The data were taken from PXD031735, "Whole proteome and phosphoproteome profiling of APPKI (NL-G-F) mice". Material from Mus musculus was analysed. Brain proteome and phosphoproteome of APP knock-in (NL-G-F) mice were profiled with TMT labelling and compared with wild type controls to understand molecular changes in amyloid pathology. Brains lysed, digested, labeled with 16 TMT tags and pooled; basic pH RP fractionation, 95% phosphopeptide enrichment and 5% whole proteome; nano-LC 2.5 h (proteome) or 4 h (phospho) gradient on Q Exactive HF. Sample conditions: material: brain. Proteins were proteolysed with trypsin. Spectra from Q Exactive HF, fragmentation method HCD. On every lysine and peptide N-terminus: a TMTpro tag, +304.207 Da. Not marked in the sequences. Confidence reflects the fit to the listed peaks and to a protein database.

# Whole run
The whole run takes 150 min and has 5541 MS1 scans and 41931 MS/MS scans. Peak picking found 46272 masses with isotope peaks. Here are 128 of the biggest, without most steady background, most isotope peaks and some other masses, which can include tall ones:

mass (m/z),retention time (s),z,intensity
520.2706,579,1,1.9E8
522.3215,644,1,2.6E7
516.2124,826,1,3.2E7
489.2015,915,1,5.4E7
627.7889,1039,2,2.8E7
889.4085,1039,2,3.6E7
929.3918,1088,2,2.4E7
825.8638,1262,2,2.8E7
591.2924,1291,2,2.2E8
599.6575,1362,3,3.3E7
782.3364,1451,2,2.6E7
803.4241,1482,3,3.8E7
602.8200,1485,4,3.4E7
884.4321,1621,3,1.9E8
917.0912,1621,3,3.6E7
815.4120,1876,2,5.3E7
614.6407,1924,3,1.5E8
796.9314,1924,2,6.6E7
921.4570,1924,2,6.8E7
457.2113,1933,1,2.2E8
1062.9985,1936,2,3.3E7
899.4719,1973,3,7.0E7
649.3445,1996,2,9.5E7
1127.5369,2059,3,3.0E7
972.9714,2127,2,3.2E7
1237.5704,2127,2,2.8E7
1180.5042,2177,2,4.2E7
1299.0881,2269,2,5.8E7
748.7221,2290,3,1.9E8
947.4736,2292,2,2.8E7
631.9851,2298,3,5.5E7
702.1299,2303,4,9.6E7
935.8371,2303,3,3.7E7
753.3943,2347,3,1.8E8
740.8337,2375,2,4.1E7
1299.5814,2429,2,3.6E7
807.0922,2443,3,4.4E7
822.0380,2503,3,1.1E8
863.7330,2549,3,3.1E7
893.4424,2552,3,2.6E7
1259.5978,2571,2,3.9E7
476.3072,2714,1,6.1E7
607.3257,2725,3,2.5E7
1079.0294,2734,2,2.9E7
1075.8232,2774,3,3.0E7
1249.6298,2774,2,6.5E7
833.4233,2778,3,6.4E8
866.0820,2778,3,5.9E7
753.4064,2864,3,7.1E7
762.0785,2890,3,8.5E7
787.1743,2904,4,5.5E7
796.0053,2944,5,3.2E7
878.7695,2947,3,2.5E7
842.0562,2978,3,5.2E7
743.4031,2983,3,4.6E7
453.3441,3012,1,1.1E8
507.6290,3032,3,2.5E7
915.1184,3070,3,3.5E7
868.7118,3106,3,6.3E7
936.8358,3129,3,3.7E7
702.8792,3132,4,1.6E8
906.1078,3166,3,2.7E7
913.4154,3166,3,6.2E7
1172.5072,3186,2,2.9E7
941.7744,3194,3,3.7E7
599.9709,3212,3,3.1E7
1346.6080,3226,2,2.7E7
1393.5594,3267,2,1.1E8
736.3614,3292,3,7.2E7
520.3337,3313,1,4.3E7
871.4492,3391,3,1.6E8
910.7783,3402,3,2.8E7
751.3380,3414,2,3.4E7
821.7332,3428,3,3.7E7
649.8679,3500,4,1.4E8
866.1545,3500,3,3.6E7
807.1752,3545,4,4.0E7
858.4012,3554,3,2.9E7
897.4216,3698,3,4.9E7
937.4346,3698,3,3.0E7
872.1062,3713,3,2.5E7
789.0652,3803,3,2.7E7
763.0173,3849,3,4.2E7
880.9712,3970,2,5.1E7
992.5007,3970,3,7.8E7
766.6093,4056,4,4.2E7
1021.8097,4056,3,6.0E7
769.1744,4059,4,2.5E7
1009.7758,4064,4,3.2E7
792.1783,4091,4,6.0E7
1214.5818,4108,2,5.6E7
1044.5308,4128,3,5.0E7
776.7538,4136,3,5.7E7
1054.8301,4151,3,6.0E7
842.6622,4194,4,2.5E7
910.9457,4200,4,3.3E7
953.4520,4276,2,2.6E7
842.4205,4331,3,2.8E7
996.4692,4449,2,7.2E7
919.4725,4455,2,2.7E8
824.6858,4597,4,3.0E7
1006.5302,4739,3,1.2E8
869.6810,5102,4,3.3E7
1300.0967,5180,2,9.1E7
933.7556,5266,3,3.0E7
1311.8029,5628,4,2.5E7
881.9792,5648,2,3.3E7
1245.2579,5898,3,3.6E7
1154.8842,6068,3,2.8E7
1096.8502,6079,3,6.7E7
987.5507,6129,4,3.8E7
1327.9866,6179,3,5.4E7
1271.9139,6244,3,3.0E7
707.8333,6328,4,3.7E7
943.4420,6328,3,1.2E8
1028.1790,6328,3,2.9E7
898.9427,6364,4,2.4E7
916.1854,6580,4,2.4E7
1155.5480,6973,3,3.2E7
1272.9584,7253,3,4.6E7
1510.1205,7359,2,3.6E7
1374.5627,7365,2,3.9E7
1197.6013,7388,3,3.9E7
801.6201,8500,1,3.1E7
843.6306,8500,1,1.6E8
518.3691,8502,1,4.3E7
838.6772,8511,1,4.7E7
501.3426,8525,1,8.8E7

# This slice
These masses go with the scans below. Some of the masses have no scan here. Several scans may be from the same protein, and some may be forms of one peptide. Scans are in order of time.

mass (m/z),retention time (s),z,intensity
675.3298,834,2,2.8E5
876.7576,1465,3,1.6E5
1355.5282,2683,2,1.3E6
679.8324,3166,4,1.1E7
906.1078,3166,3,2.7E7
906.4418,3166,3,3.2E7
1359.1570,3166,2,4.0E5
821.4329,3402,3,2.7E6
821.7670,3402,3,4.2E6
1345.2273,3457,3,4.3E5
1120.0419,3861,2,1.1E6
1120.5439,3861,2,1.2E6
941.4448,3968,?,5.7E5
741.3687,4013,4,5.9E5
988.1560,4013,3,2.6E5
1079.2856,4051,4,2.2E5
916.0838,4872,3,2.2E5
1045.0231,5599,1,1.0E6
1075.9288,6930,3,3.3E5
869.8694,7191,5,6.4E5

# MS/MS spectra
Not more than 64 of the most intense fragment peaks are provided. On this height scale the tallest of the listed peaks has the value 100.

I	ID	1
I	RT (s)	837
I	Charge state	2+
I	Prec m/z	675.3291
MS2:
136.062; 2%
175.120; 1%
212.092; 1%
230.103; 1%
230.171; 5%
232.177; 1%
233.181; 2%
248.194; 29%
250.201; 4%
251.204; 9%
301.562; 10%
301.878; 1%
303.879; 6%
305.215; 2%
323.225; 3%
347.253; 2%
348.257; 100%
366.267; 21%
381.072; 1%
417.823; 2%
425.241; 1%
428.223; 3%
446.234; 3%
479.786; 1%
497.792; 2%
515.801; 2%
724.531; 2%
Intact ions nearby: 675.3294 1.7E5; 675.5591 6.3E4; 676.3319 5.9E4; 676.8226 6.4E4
Best candidate: unassigned

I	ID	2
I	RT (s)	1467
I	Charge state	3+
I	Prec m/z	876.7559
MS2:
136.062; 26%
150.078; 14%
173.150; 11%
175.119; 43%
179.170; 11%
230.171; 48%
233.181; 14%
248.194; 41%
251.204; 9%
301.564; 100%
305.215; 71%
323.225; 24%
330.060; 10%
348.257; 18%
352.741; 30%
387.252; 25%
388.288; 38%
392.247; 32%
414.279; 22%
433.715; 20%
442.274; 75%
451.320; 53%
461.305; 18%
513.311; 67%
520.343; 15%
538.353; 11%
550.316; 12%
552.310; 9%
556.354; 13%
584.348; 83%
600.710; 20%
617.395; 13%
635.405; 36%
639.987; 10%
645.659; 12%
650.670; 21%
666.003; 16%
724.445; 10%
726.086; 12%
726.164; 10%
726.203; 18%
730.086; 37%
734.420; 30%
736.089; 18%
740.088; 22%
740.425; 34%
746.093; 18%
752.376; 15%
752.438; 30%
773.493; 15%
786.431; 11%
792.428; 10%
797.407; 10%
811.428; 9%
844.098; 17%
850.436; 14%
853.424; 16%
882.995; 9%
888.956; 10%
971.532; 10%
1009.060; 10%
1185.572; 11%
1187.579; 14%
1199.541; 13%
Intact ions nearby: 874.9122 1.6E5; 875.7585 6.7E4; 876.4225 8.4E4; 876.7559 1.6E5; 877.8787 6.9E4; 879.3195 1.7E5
Best candidate: SASSDTSEELNSQDS(ph)PKR as its M+2 isotope (50%)
Protein: Na(+)/H(+) exchange regulatory cofactor NHE-RF1 (Nherf1, P70441), if the peptide is right
Peak annotations: y1 +R 175.119, y3^2 +PK 352.741, b1 +S 392.247, b3 +AS 550.316, b5 +SD 752.376, b6 +T 853.424, y4-H3PO4 773.493, y4-H3PO4^2 387.252, y7-H3PO4^2 552.310, y13-H3PO4^2 888.956, cleaved tag 305.215

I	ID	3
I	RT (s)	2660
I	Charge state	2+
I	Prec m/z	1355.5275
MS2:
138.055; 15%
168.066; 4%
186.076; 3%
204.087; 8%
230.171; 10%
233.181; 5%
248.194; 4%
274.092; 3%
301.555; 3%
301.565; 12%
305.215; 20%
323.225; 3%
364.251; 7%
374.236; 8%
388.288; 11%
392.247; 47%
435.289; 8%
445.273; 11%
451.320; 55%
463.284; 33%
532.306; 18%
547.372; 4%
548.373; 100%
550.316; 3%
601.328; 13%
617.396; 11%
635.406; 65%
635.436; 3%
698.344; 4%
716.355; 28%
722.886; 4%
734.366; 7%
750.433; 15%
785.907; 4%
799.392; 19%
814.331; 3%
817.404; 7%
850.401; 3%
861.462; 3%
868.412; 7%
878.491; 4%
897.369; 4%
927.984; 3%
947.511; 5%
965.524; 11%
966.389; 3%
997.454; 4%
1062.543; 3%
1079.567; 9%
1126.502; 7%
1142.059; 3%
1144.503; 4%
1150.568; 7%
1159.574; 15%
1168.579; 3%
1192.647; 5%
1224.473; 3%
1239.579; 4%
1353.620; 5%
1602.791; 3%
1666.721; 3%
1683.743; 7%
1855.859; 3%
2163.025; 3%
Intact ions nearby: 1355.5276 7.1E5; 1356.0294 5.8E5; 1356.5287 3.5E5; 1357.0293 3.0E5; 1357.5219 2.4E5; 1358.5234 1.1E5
Best candidate: unassigned

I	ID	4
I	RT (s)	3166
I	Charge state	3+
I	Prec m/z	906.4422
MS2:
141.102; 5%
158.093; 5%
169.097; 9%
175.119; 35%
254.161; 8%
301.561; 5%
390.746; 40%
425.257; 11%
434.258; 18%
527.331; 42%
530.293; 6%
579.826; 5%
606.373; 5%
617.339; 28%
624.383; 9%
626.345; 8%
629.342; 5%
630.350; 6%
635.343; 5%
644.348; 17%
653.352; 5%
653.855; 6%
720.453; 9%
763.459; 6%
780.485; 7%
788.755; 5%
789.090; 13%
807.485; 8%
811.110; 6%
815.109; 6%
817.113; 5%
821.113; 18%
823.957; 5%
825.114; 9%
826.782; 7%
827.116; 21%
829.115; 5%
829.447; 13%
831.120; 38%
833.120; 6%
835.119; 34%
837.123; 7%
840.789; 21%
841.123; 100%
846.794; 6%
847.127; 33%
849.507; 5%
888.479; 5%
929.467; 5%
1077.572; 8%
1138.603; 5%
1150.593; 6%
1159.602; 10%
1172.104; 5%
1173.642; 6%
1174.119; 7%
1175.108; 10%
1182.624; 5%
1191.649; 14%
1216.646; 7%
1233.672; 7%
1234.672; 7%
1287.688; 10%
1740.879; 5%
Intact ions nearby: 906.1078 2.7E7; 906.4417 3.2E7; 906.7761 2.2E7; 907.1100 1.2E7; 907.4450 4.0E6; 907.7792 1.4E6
Best candidate: ES(ph)SREALVEPASES(ph)PRPALAR as its M+1 isotope (45%) or ESS(ph)REALVEPASES(ph)PRPALAR as its M+1 isotope (45%)
Same sequence; the site is what is uncertain.
Protein: Na(+)/H(+) exchange regulatory cofactor NHE-RF1 (Nherf1, P70441)
Peak annotations under the best match: y1 +R 175.119, y5 527.331, y7 +PR 780.485, y7^2 390.746, b1 +E 434.258, y1-NH3 158.093, y7-NH3 763.459, y8-H3PO4 849.507, y8-H2O 929.467, y8-H3PO4^2 425.257, y12-H3PO4 1233.672, y12-H3PO4^2 617.339, b7-H3PO4^2 530.293, b8-H3PO4^2 579.826, b9-H3PO4 1287.688, b9-H3PO4^2 644.348, internal-PRPALA 606.373, y12-H3PO4 13C 1234.672

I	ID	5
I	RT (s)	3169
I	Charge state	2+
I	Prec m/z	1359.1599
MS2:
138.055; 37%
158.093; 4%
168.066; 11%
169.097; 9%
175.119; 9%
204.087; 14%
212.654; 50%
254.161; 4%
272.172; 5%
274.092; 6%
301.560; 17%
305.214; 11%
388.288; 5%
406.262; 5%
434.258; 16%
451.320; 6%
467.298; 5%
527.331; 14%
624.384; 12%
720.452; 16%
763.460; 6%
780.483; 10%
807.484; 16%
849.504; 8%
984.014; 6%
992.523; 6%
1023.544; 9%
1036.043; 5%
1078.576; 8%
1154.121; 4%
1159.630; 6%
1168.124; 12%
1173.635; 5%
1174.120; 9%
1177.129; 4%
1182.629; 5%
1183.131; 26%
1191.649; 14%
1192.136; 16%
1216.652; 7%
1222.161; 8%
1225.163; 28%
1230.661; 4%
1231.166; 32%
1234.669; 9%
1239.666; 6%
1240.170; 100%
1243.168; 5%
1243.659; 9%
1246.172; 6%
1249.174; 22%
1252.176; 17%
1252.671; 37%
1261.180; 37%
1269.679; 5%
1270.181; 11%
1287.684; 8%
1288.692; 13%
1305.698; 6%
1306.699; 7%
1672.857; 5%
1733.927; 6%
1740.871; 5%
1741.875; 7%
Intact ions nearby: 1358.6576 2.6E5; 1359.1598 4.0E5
Best candidate: ESSREALVEPAS(ph)ES(ph)PRPALAR as its M+1 isotope (85%)
Protein: Na(+)/H(+) exchange regulatory cofactor NHE-RF1 (Nherf1, P70441)
Peak annotations: y1 +R 175.119, y5 527.331, y7 +PR 780.483, b1 +E 434.258, b9 1305.698, y1-NH3 158.093, y7-NH3 763.460, y8-H3PO4 849.504, b8-NH3 1159.630, b9-H2O 1287.684, a1 406.262, cleaved tag 305.214, b9-H2O 13C 1288.692, b9 13C 1306.699

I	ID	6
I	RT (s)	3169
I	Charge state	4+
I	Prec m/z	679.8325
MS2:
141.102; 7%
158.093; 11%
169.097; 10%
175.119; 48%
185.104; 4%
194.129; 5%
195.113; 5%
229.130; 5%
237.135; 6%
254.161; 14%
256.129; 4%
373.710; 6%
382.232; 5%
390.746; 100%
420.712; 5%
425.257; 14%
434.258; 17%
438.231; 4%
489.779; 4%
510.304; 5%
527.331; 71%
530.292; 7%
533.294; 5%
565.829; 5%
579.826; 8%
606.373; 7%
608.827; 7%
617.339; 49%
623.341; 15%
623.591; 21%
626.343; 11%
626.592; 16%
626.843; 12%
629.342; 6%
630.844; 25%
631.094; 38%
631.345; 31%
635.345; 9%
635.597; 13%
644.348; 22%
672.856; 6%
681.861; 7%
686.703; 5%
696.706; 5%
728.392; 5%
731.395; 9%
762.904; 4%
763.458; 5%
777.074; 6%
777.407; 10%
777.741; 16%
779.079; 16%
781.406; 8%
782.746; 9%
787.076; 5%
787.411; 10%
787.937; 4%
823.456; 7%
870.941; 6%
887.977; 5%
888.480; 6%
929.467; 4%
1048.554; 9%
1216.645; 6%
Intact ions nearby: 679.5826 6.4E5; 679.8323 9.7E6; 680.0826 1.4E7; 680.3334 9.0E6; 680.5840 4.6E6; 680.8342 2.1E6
Best candidate: ES(ph)SREALVEPASES(ph)PRPALAR (60%) or ESS(ph)REALVEPASES(ph)PRPALAR (40%)
Same sequence; the site is what is uncertain.
Protein: Na(+)/H(+) exchange regulatory cofactor NHE-RF1 (Nherf1, P70441)
Peak annotations under the best match: y1 +R 175.119, y5 527.331, y7^2 +PR 390.746, b1 +E 434.258, y1-NH3 158.093, y2-NH3 229.130, y5-NH3 510.304, y7-NH3 763.458, y7-NH3^2 382.232, y8-H2O 929.467, y8-H3PO4^2 425.257, y9-H3PO4^2 489.779, y10-H3PO4^2 533.294, y12-H3PO4^2 617.339, y13-H3PO4^2 681.861, y14-H3PO4^2 731.395, y15-H3PO4^2 787.937, y16-H3PO4^2 823.456, y17-H3PO4^2 887.977, b4-H3PO4^2 373.710, b5-H3PO4^2 438.231, b7-H3PO4^2 530.292, b8-H3PO4^2 579.826, b9-H3PO4^2 644.348, b11-H3PO4^2 728.392, internal-PA-CO 141.102, internal-PA 169.097, internal-PR 254.161, internal-PAS 256.129, internal-PRPALA 606.373, y17-H3PO4^2 13C 888.480

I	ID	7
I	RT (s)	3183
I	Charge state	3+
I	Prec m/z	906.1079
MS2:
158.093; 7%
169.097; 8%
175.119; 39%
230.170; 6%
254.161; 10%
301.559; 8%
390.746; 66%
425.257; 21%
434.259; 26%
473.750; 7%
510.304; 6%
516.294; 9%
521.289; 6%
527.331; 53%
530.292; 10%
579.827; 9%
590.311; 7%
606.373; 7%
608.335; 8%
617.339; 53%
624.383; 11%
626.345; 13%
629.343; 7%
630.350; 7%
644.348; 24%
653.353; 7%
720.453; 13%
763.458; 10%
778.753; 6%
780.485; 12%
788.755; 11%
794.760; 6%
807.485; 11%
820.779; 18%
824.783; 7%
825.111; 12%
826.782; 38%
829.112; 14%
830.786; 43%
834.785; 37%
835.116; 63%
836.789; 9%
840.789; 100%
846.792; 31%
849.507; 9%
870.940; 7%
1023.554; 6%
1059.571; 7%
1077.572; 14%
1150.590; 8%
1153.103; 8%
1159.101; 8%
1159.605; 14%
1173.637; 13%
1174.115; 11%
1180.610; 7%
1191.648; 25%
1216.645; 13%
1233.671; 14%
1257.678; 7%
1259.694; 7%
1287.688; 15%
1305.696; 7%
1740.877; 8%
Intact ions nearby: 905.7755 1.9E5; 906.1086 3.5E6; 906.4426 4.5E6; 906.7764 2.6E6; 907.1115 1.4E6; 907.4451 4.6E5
Best candidate: ESS(ph)REALVEPASES(ph)PRPALAR (95%) or ES(ph)SREALVEPASES(ph)PRPALAR (5%)
Same sequence; the site is what is uncertain.
Protein: Na(+)/H(+) exchange regulatory cofactor NHE-RF1 (Nherf1, P70441)
Peak annotations under the best match: y1 +R 175.119, y5 527.331, y7 +PR 780.485, y7^2 390.746, b1 +E 434.259, b2 +S 521.289, y1-NH3 158.093, y5-NH3 510.304, y7-NH3 763.458, y8-H3PO4 849.507, y8-H3PO4^2 425.257, y12-H3PO4 1233.671, y12-H3PO4^2 617.339, b3-H3PO4 590.311, b6-H3PO4^2 473.750, b7-H3PO4 1059.571, b7-H3PO4^2 530.292, b8-H3PO4^2 579.827, b9-H3PO4 1287.688, b9-H3PO4^2 644.348, internal-PRPALA 606.373

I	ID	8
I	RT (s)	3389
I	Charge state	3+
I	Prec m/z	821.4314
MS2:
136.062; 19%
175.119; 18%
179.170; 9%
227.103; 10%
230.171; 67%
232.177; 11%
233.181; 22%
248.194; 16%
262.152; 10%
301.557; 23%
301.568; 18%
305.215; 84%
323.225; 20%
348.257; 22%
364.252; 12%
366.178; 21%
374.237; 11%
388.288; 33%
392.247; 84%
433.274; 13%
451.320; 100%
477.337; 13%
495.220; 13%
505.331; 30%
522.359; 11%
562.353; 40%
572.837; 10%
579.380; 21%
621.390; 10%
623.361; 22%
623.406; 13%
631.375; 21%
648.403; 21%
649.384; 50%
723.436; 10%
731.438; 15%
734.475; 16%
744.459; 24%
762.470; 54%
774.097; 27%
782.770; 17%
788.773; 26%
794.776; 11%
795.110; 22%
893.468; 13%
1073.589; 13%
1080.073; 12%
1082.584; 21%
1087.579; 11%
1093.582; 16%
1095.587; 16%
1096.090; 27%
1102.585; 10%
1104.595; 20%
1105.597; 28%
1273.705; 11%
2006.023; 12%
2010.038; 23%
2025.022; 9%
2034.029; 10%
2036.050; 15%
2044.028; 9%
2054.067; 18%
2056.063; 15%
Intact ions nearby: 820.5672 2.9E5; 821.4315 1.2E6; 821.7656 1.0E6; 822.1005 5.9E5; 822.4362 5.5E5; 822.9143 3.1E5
Best candidate: SIGSLPEREPSASTS(ph)QK (95%)
Protein: G protein-regulated inducer of neurite outgrowth 1 (Gprin1, Q3UNH4)
Peak annotations: y1 +K 451.320, y2 +Q 579.380, b1 +S 392.247, b2 +I 505.331, b3 +G 562.353, b4 +S 649.384, b5 +L 762.470, b8^2 +PER 572.837, b9 +E 1273.705, y3-H3PO4 648.403, b4-H2O 631.375, b5-H2O 744.459, b15-H3PO4^2 893.468, a1 364.252, a2 477.337, a4 621.390, a5 734.475, parent-H3PO4^3 788.773, cleaved tag 305.215

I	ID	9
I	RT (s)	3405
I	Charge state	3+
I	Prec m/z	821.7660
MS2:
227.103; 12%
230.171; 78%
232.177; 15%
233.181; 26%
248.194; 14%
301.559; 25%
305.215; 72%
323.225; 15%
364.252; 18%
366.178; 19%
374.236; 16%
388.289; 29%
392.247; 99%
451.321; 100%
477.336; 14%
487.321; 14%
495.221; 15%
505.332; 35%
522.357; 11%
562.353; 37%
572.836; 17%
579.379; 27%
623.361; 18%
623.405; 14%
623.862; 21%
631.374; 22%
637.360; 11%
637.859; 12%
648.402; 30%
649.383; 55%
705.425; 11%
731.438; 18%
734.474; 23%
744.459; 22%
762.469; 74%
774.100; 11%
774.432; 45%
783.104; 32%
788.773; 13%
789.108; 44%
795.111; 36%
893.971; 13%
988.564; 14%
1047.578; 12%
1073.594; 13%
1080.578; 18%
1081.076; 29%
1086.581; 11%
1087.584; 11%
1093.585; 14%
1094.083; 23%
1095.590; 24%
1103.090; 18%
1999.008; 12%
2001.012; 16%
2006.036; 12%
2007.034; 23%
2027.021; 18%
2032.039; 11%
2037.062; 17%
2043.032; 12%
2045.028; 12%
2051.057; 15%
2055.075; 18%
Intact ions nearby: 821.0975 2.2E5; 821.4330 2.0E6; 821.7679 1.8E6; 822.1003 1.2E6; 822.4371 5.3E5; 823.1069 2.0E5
Best candidate: SIGSLPEREPSASTS(ph)QK as its M+1 isotope (75%) or SIGSLPEREPSAST(ph)SQK as its M+1 isotope (10%) or SIGSLPEREPSAS(ph)TSQK as its M+1 isotope (10%)
Same sequence; the site is what is uncertain.
Protein: G protein-regulated inducer of neurite outgrowth 1 (Gprin1, Q3UNH4)
Peak annotations under the best match: y1 +K 451.321, y2 +Q 579.379, b1 +S 392.247, b2 +I 505.332, b3 +G 562.353, b4 +S 649.383, b5 +L 762.469, b7 +PE 988.564, b8^2 +R 572.836, b9^2 +E 637.360, y3-H3PO4 648.402, b2-H2O 487.321, b4-H2O 631.374, b5-H2O 744.459, a1 364.252, a2 477.336, a5 734.474, parent-H3PO4^3 788.773, cleaved tag 305.215, b9^2 13C 637.859, parent-H3PO4^3 13C 789.108

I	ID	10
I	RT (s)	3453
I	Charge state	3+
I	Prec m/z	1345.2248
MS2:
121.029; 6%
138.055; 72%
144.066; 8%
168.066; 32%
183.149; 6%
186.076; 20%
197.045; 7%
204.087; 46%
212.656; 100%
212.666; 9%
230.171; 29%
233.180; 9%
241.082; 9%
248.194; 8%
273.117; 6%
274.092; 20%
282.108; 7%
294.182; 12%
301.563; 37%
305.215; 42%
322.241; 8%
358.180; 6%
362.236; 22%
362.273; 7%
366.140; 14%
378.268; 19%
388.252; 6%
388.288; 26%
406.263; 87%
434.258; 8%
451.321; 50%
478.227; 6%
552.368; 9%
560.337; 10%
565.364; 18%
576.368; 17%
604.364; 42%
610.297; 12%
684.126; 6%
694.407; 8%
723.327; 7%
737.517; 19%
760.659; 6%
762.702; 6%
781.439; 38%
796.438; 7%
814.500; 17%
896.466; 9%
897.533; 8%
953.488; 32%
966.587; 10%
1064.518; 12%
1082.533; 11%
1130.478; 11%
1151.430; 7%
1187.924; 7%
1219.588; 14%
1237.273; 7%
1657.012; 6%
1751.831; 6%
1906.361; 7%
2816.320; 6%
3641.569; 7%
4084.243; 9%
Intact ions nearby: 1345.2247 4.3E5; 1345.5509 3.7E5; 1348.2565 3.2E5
Best candidate: TPTPLM(ox)ANDS(ph)TETS(ph)EAGEEEEDHEGDSENK (30%) or TPTPLM(ox)ANDS(ph)T(ph)ETSEAGEEEEDHEGDSENK (20%) or TPTPLM(ox)ANDS(ph)TET(ph)SEAGEEEEDHEGDSENK (20%) or TPTPLM(ox)ANDST(ph)ETS(ph)EAGEEEEDHEGDSENK (10%)
Same sequence; the site is what is uncertain.
Protein: Synaptic vesicle membrane protein VAT-1 homolog-like (Vat1l, Q80TB8), if the peptide is right
Peak annotations under the best match: y1 +K 451.321, y2 +N 565.364, y3 +E 694.407, y4 +S 781.439, y5 +D 896.466, y6 +G 953.488, y7 +E 1082.533, y8 +H 1219.588, y8^2 610.297, b1 +T 406.263, b3 +PT 604.364, b5 +PL 814.500, y7-H2O 1064.518, y10-H2O^2 723.327, b6-CH4SO 897.533, a1 378.268, a3 576.368, internal-PLM(ox) 358.180, cleaved tag 305.215

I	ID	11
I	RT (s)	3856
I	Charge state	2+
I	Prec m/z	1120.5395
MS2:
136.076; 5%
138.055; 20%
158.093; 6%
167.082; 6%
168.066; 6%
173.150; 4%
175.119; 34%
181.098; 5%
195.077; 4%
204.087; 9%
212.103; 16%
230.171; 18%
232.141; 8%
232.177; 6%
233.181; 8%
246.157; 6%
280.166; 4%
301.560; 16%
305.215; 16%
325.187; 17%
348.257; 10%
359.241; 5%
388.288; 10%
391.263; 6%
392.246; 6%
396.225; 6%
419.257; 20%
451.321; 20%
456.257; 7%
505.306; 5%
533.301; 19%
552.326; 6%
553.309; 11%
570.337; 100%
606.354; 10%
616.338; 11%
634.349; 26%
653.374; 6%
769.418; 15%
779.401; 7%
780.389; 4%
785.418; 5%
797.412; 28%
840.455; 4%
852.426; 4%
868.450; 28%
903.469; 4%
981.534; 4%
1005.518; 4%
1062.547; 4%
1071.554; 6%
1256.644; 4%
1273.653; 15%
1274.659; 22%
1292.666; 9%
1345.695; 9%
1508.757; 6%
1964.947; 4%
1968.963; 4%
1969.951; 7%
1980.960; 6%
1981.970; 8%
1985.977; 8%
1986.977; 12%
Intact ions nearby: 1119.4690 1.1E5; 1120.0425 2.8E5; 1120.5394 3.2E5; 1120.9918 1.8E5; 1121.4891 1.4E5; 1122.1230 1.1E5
Best candidate: NNTYAPTATSYT(ph)PNLAR as its M+1 isotope (98%)
Protein: Gamma-aminobutyric acid receptor subunit alpha-1 (Gabra1, P62812)
Peak annotations: y1 +R 175.119, y2 +A 246.157, y3 +L 359.241, y5 +PN 570.337, b1 +N 419.257, b2 +N 533.301, b3 +T 634.349, b4 +Y 797.412, b5 +A 868.450, y1-NH3 158.093, y4-NH3 456.257, y5-NH3 553.309, y6-H3PO4 653.374, y8-H3PO4 903.469, y12-H3PO4 1273.653, b3-H2O 616.338, b4-H2O 779.401, b4-NH3 780.389, a1 391.263, a2 505.306, a3 606.354, a4 769.418, a5 840.455, internal-PN 212.103, internal-PNL 325.187, internal-PNLA 396.225, imm Y 136.076, cleaved tag 305.215, y12-H3PO4 13C 1274.659

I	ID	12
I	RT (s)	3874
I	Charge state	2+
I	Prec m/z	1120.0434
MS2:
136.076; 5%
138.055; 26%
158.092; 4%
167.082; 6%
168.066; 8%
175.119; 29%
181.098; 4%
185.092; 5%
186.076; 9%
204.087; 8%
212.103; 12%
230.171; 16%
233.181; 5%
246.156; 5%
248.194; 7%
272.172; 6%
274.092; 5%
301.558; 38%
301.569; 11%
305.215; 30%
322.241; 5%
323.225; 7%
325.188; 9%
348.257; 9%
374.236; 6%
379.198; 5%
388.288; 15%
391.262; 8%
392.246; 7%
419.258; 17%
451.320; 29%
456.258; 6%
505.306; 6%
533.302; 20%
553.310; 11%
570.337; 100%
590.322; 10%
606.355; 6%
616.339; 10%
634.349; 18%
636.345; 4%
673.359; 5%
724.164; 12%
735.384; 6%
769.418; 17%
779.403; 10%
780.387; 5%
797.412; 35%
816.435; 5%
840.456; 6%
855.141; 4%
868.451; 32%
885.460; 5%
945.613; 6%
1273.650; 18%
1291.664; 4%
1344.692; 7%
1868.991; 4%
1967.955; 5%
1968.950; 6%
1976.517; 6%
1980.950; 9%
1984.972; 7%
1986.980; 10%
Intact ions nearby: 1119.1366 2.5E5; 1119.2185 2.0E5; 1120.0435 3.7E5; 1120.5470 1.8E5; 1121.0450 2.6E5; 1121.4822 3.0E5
Best candidate: NNTYAPTATSYT(ph)PNLAR (90%)
Protein: Gamma-aminobutyric acid receptor subunit alpha-1 (Gabra1, P62812)
Peak annotations: y1 +R 175.119, y2 +A 246.156, y5 +PNL 570.337, b1 +N 419.258, b2 +N 533.302, b3 +T 634.349, b4 +Y 797.412, b5 +A 868.451, y1-NH3 158.092, y4-NH3 456.258, y5-NH3 553.310, y7-H3PO4 816.435, y12-H3PO4 1273.650, y13-H3PO4 1344.692, b3-H2O 616.339, b4-H2O 779.403, b4-NH3 780.387, a1 391.262, a2 505.306, a3 606.355, a4 769.418, a5 840.456, internal-PN 212.103, internal-PNL 325.188, imm Y 136.076, cleaved tag 305.215

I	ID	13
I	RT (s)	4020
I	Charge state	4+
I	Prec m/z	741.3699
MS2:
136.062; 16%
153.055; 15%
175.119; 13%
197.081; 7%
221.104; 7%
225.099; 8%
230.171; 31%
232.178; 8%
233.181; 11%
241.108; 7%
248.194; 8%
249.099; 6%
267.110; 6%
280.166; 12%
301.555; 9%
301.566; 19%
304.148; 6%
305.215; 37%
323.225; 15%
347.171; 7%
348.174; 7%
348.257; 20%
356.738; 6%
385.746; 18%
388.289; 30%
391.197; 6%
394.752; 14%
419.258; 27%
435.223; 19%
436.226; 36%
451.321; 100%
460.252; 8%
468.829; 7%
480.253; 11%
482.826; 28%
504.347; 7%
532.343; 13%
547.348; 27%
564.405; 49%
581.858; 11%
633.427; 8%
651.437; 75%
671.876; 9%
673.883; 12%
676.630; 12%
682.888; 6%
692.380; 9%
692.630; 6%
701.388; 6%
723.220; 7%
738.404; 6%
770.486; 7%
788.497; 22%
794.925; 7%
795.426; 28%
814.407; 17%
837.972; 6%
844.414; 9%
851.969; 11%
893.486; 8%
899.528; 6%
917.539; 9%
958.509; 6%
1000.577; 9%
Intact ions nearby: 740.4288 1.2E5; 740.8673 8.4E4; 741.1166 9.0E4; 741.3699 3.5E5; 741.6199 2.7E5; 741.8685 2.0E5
Best candidate: NLKES(ph)S(ph)DENLM(ox)EHSLK (99%)
Protein: Bone morphogenetic protein receptor type-2 (Bmpr2, O35607)
Peak annotations: y1 +K 451.321, y2 +L 564.405, y3 +S 651.437, y4 +H 788.497, y4^2 394.752, y5 +E 917.539, b1 +N 419.258, b2 +L 532.343, b3^2 +K 482.826, b4^2 +E 547.348, y3-H2O 633.427, y4-H2O 770.486, y4-H2O^2 385.746, y5-H2O 899.528, y6-CH4SO 1000.577, b5-H3PO4^2 581.858, b9-H3PO4^2 844.414, a2 504.347, internal-HS 225.099, internal-EH-H2O 249.099, internal-EH 267.110, cleaved tag 305.215

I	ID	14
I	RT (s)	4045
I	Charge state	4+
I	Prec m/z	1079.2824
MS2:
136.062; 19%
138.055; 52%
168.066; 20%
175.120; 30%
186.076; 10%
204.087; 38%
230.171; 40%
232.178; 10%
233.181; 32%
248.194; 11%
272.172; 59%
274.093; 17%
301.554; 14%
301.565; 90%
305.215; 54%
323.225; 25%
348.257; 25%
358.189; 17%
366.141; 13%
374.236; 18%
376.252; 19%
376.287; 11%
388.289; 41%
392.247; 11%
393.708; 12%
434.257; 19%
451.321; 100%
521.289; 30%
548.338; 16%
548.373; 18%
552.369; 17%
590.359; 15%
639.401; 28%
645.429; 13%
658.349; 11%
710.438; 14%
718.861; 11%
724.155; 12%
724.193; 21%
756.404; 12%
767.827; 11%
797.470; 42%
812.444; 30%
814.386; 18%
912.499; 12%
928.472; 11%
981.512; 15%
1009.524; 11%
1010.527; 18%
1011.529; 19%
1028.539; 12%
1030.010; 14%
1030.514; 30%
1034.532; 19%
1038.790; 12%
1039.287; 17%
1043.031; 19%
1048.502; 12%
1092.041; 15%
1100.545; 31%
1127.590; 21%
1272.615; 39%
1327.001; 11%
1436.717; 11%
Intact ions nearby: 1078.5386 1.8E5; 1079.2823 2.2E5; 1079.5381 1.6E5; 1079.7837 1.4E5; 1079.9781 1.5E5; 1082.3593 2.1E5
Best candidate: ERPGS(ph)TGEGDLVSLREN(deam)DM(ox)KPPDNTDSASTK as its M+1 isotope (85%)
Protein: G protein-regulated inducer of neurite outgrowth 1 (Gprin1, Q3UNH4)
Peak annotations: y1 +K 451.321, y2 +T 552.369, y3 +S 639.401, y4 +A 710.438, y5 +S 797.470, y6 +D 912.499, y8 +NT 1127.590, y11 +PPD 1436.717, y11^2 718.861, b1 +E 434.257, b2 +R 590.359, b10-H3PO4 1272.615, b17-H3PO4^2 1043.031, cleaved tag 305.215

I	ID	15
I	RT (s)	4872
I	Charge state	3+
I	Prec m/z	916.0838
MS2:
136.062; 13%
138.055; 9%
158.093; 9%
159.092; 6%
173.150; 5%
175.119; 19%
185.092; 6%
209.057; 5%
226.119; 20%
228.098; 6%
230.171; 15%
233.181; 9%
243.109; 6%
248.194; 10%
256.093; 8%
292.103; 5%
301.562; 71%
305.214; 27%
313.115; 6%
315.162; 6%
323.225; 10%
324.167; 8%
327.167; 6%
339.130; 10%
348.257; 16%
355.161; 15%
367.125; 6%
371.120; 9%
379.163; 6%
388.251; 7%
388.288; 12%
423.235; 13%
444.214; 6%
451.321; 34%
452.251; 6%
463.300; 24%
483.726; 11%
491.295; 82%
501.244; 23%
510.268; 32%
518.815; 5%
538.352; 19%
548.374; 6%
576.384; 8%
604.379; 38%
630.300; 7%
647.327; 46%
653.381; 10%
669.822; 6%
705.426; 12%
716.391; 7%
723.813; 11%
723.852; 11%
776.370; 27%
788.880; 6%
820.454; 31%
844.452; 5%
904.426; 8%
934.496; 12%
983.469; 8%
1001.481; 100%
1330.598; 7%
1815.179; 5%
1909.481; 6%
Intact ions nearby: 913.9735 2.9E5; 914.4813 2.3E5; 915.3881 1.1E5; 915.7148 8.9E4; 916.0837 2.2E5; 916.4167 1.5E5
Best candidate: WITDNQDS(ph)ADVDPQEHSFTR as its M+1 isotope (90%)
Protein: HECT-type E3 ubiquitin transferase (Herc1, E9PZP8)
Peak annotations: y1 +R 175.119, y3 +FT 423.235, y4 +S 510.268, y5 +H 647.327, y5^2 324.167, y6 +E 776.370, y7 +Q 904.426, y8 +P 1001.481, y8^2 501.244, y11 +DVD 1330.598, b1 +W 491.295, b2 +I 604.379, b3 +T 705.426, b4 +D 820.454, b5 +N 934.496, y1-NH3 158.093, y5-NH3 630.300, y5-H2O^2 315.162, y8-H2O 983.469, a1 463.300, a2 576.384, internal-PQ 226.119, internal-NQ 243.109, internal-PQE 355.161, imm W 159.092, cleaved tag 305.214

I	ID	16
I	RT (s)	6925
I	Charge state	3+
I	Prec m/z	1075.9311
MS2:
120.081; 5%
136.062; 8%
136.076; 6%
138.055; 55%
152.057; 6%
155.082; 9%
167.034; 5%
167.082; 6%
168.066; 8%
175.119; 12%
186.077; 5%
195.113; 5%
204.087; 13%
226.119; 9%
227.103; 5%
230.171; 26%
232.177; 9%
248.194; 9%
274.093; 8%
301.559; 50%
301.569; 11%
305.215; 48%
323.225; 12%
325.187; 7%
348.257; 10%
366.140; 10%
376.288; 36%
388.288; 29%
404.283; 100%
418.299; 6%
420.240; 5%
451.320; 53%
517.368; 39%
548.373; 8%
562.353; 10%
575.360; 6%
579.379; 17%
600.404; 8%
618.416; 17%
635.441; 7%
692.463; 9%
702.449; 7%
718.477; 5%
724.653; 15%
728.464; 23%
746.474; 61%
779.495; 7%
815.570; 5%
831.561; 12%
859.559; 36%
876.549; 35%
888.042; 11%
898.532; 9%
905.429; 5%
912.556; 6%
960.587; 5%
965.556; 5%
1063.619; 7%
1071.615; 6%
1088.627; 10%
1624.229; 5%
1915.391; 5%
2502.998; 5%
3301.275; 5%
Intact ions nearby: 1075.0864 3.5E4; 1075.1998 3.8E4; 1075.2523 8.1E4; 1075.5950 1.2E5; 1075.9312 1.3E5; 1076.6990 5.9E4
Best candidate: VITQIPGATS(ph)PGKVET(ph)PSLQK as its M+2 isotope (50%) or VITQIPGAT(ph)SPGKVET(ph)PSLQK as its M+2 isotope (35%) or VITQIPGAT(ph)S(ph)PGKVETPSLQK as its M+2 isotope (15%)
Same sequence; the site is what is uncertain.
Protein: G protein-regulated inducer of neurite outgrowth 1 (Gprin1, Q3UNH4)
Peak annotations under the best match: y1 +K 451.320, y2 +Q 579.379, y3 +L 692.463, y4 +S 779.495, y5 +P 876.549, b1 +V 404.283, b2 +I 517.368, b3 +T 618.416, b4 +Q 746.474, b5 +I 859.559, y2-NH3 562.353, y7-H3PO4 1088.627, b3-H2O 600.404, b4-H2O 728.464, a1 376.288, a4 718.477, a5 831.561, internal-PG 155.082, internal-PGA 226.119, cleaved tag 305.215

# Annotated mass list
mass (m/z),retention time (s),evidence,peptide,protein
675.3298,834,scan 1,unknown,-
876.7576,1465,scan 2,SASSDTSEELNSQDS(ph)PKR as its M+2 isotope (uncertain),"Nherf1, if the peptide is right"
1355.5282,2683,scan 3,unknown,-
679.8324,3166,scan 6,ES(ph)SREALVEPASES(ph)PRPALAR (site uncertain),Nherf1
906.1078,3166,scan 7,ESS(ph)REALVEPASES(ph)PRPALAR (site uncertain),Nherf1
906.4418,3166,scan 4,ES(ph)SREALVEPASES(ph)PRPALAR as its M+1 isotope (site uncertain),Nherf1
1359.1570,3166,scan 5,ESSREALVEPAS(ph)ES(ph)PRPALAR as its M+1 isotope,Nherf1
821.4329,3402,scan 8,SIGSLPEREPSASTS(ph)QK,Gprin1
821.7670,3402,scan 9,SIGSLPEREPSASTS(ph)QK as its M+1 isotope (site uncertain),Gprin1
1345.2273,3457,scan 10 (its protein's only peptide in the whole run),TPTPLM(ox)ANDS(ph)TETS(ph)EAGEEEEDHEGDSENK (only a guess),"Vat1l, if the peptide is right (rests on one peptide)"
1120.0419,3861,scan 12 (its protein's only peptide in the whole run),NNTYAPTATSYT(ph)PNLAR,Gabra1 (rests on one peptide)
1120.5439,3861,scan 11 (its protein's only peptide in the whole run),NNTYAPTATSYT(ph)PNLAR as its M+1 isotope,Gabra1 (rests on one peptide)
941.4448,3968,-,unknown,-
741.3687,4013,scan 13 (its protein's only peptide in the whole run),NLKES(ph)S(ph)DENLM(ox)EHSLK,Bmpr2 (rests on one peptide)
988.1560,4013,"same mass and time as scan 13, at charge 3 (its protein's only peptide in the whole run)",NLKES(ph)S(ph)DENLM(ox)EHSLK,Bmpr2 (rests on one peptide)
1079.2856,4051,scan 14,ERPGS(ph)TGEGDLVSLREN(deam)DM(ox)KPPDNTDSASTK as its M+1 isotope,Gprin1
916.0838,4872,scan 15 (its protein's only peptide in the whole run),WITDNQDS(ph)ADVDPQEHSFTR as its M+1 isotope,Herc1 (rests on one peptide)
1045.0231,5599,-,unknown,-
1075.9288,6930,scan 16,VITQIPGATS(ph)PGKVET(ph)PSLQK as its M+2 isotope (site uncertain),Gprin1
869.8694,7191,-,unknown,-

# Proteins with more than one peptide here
- Scans 8, 9, 14 and 16: 3 peptides of G protein-regulated inducer of neurite outgrowth 1 (Gprin1, Q3UNH4). These scans cover residues 215-245, 567-587 and 665-681 of its 932 residues.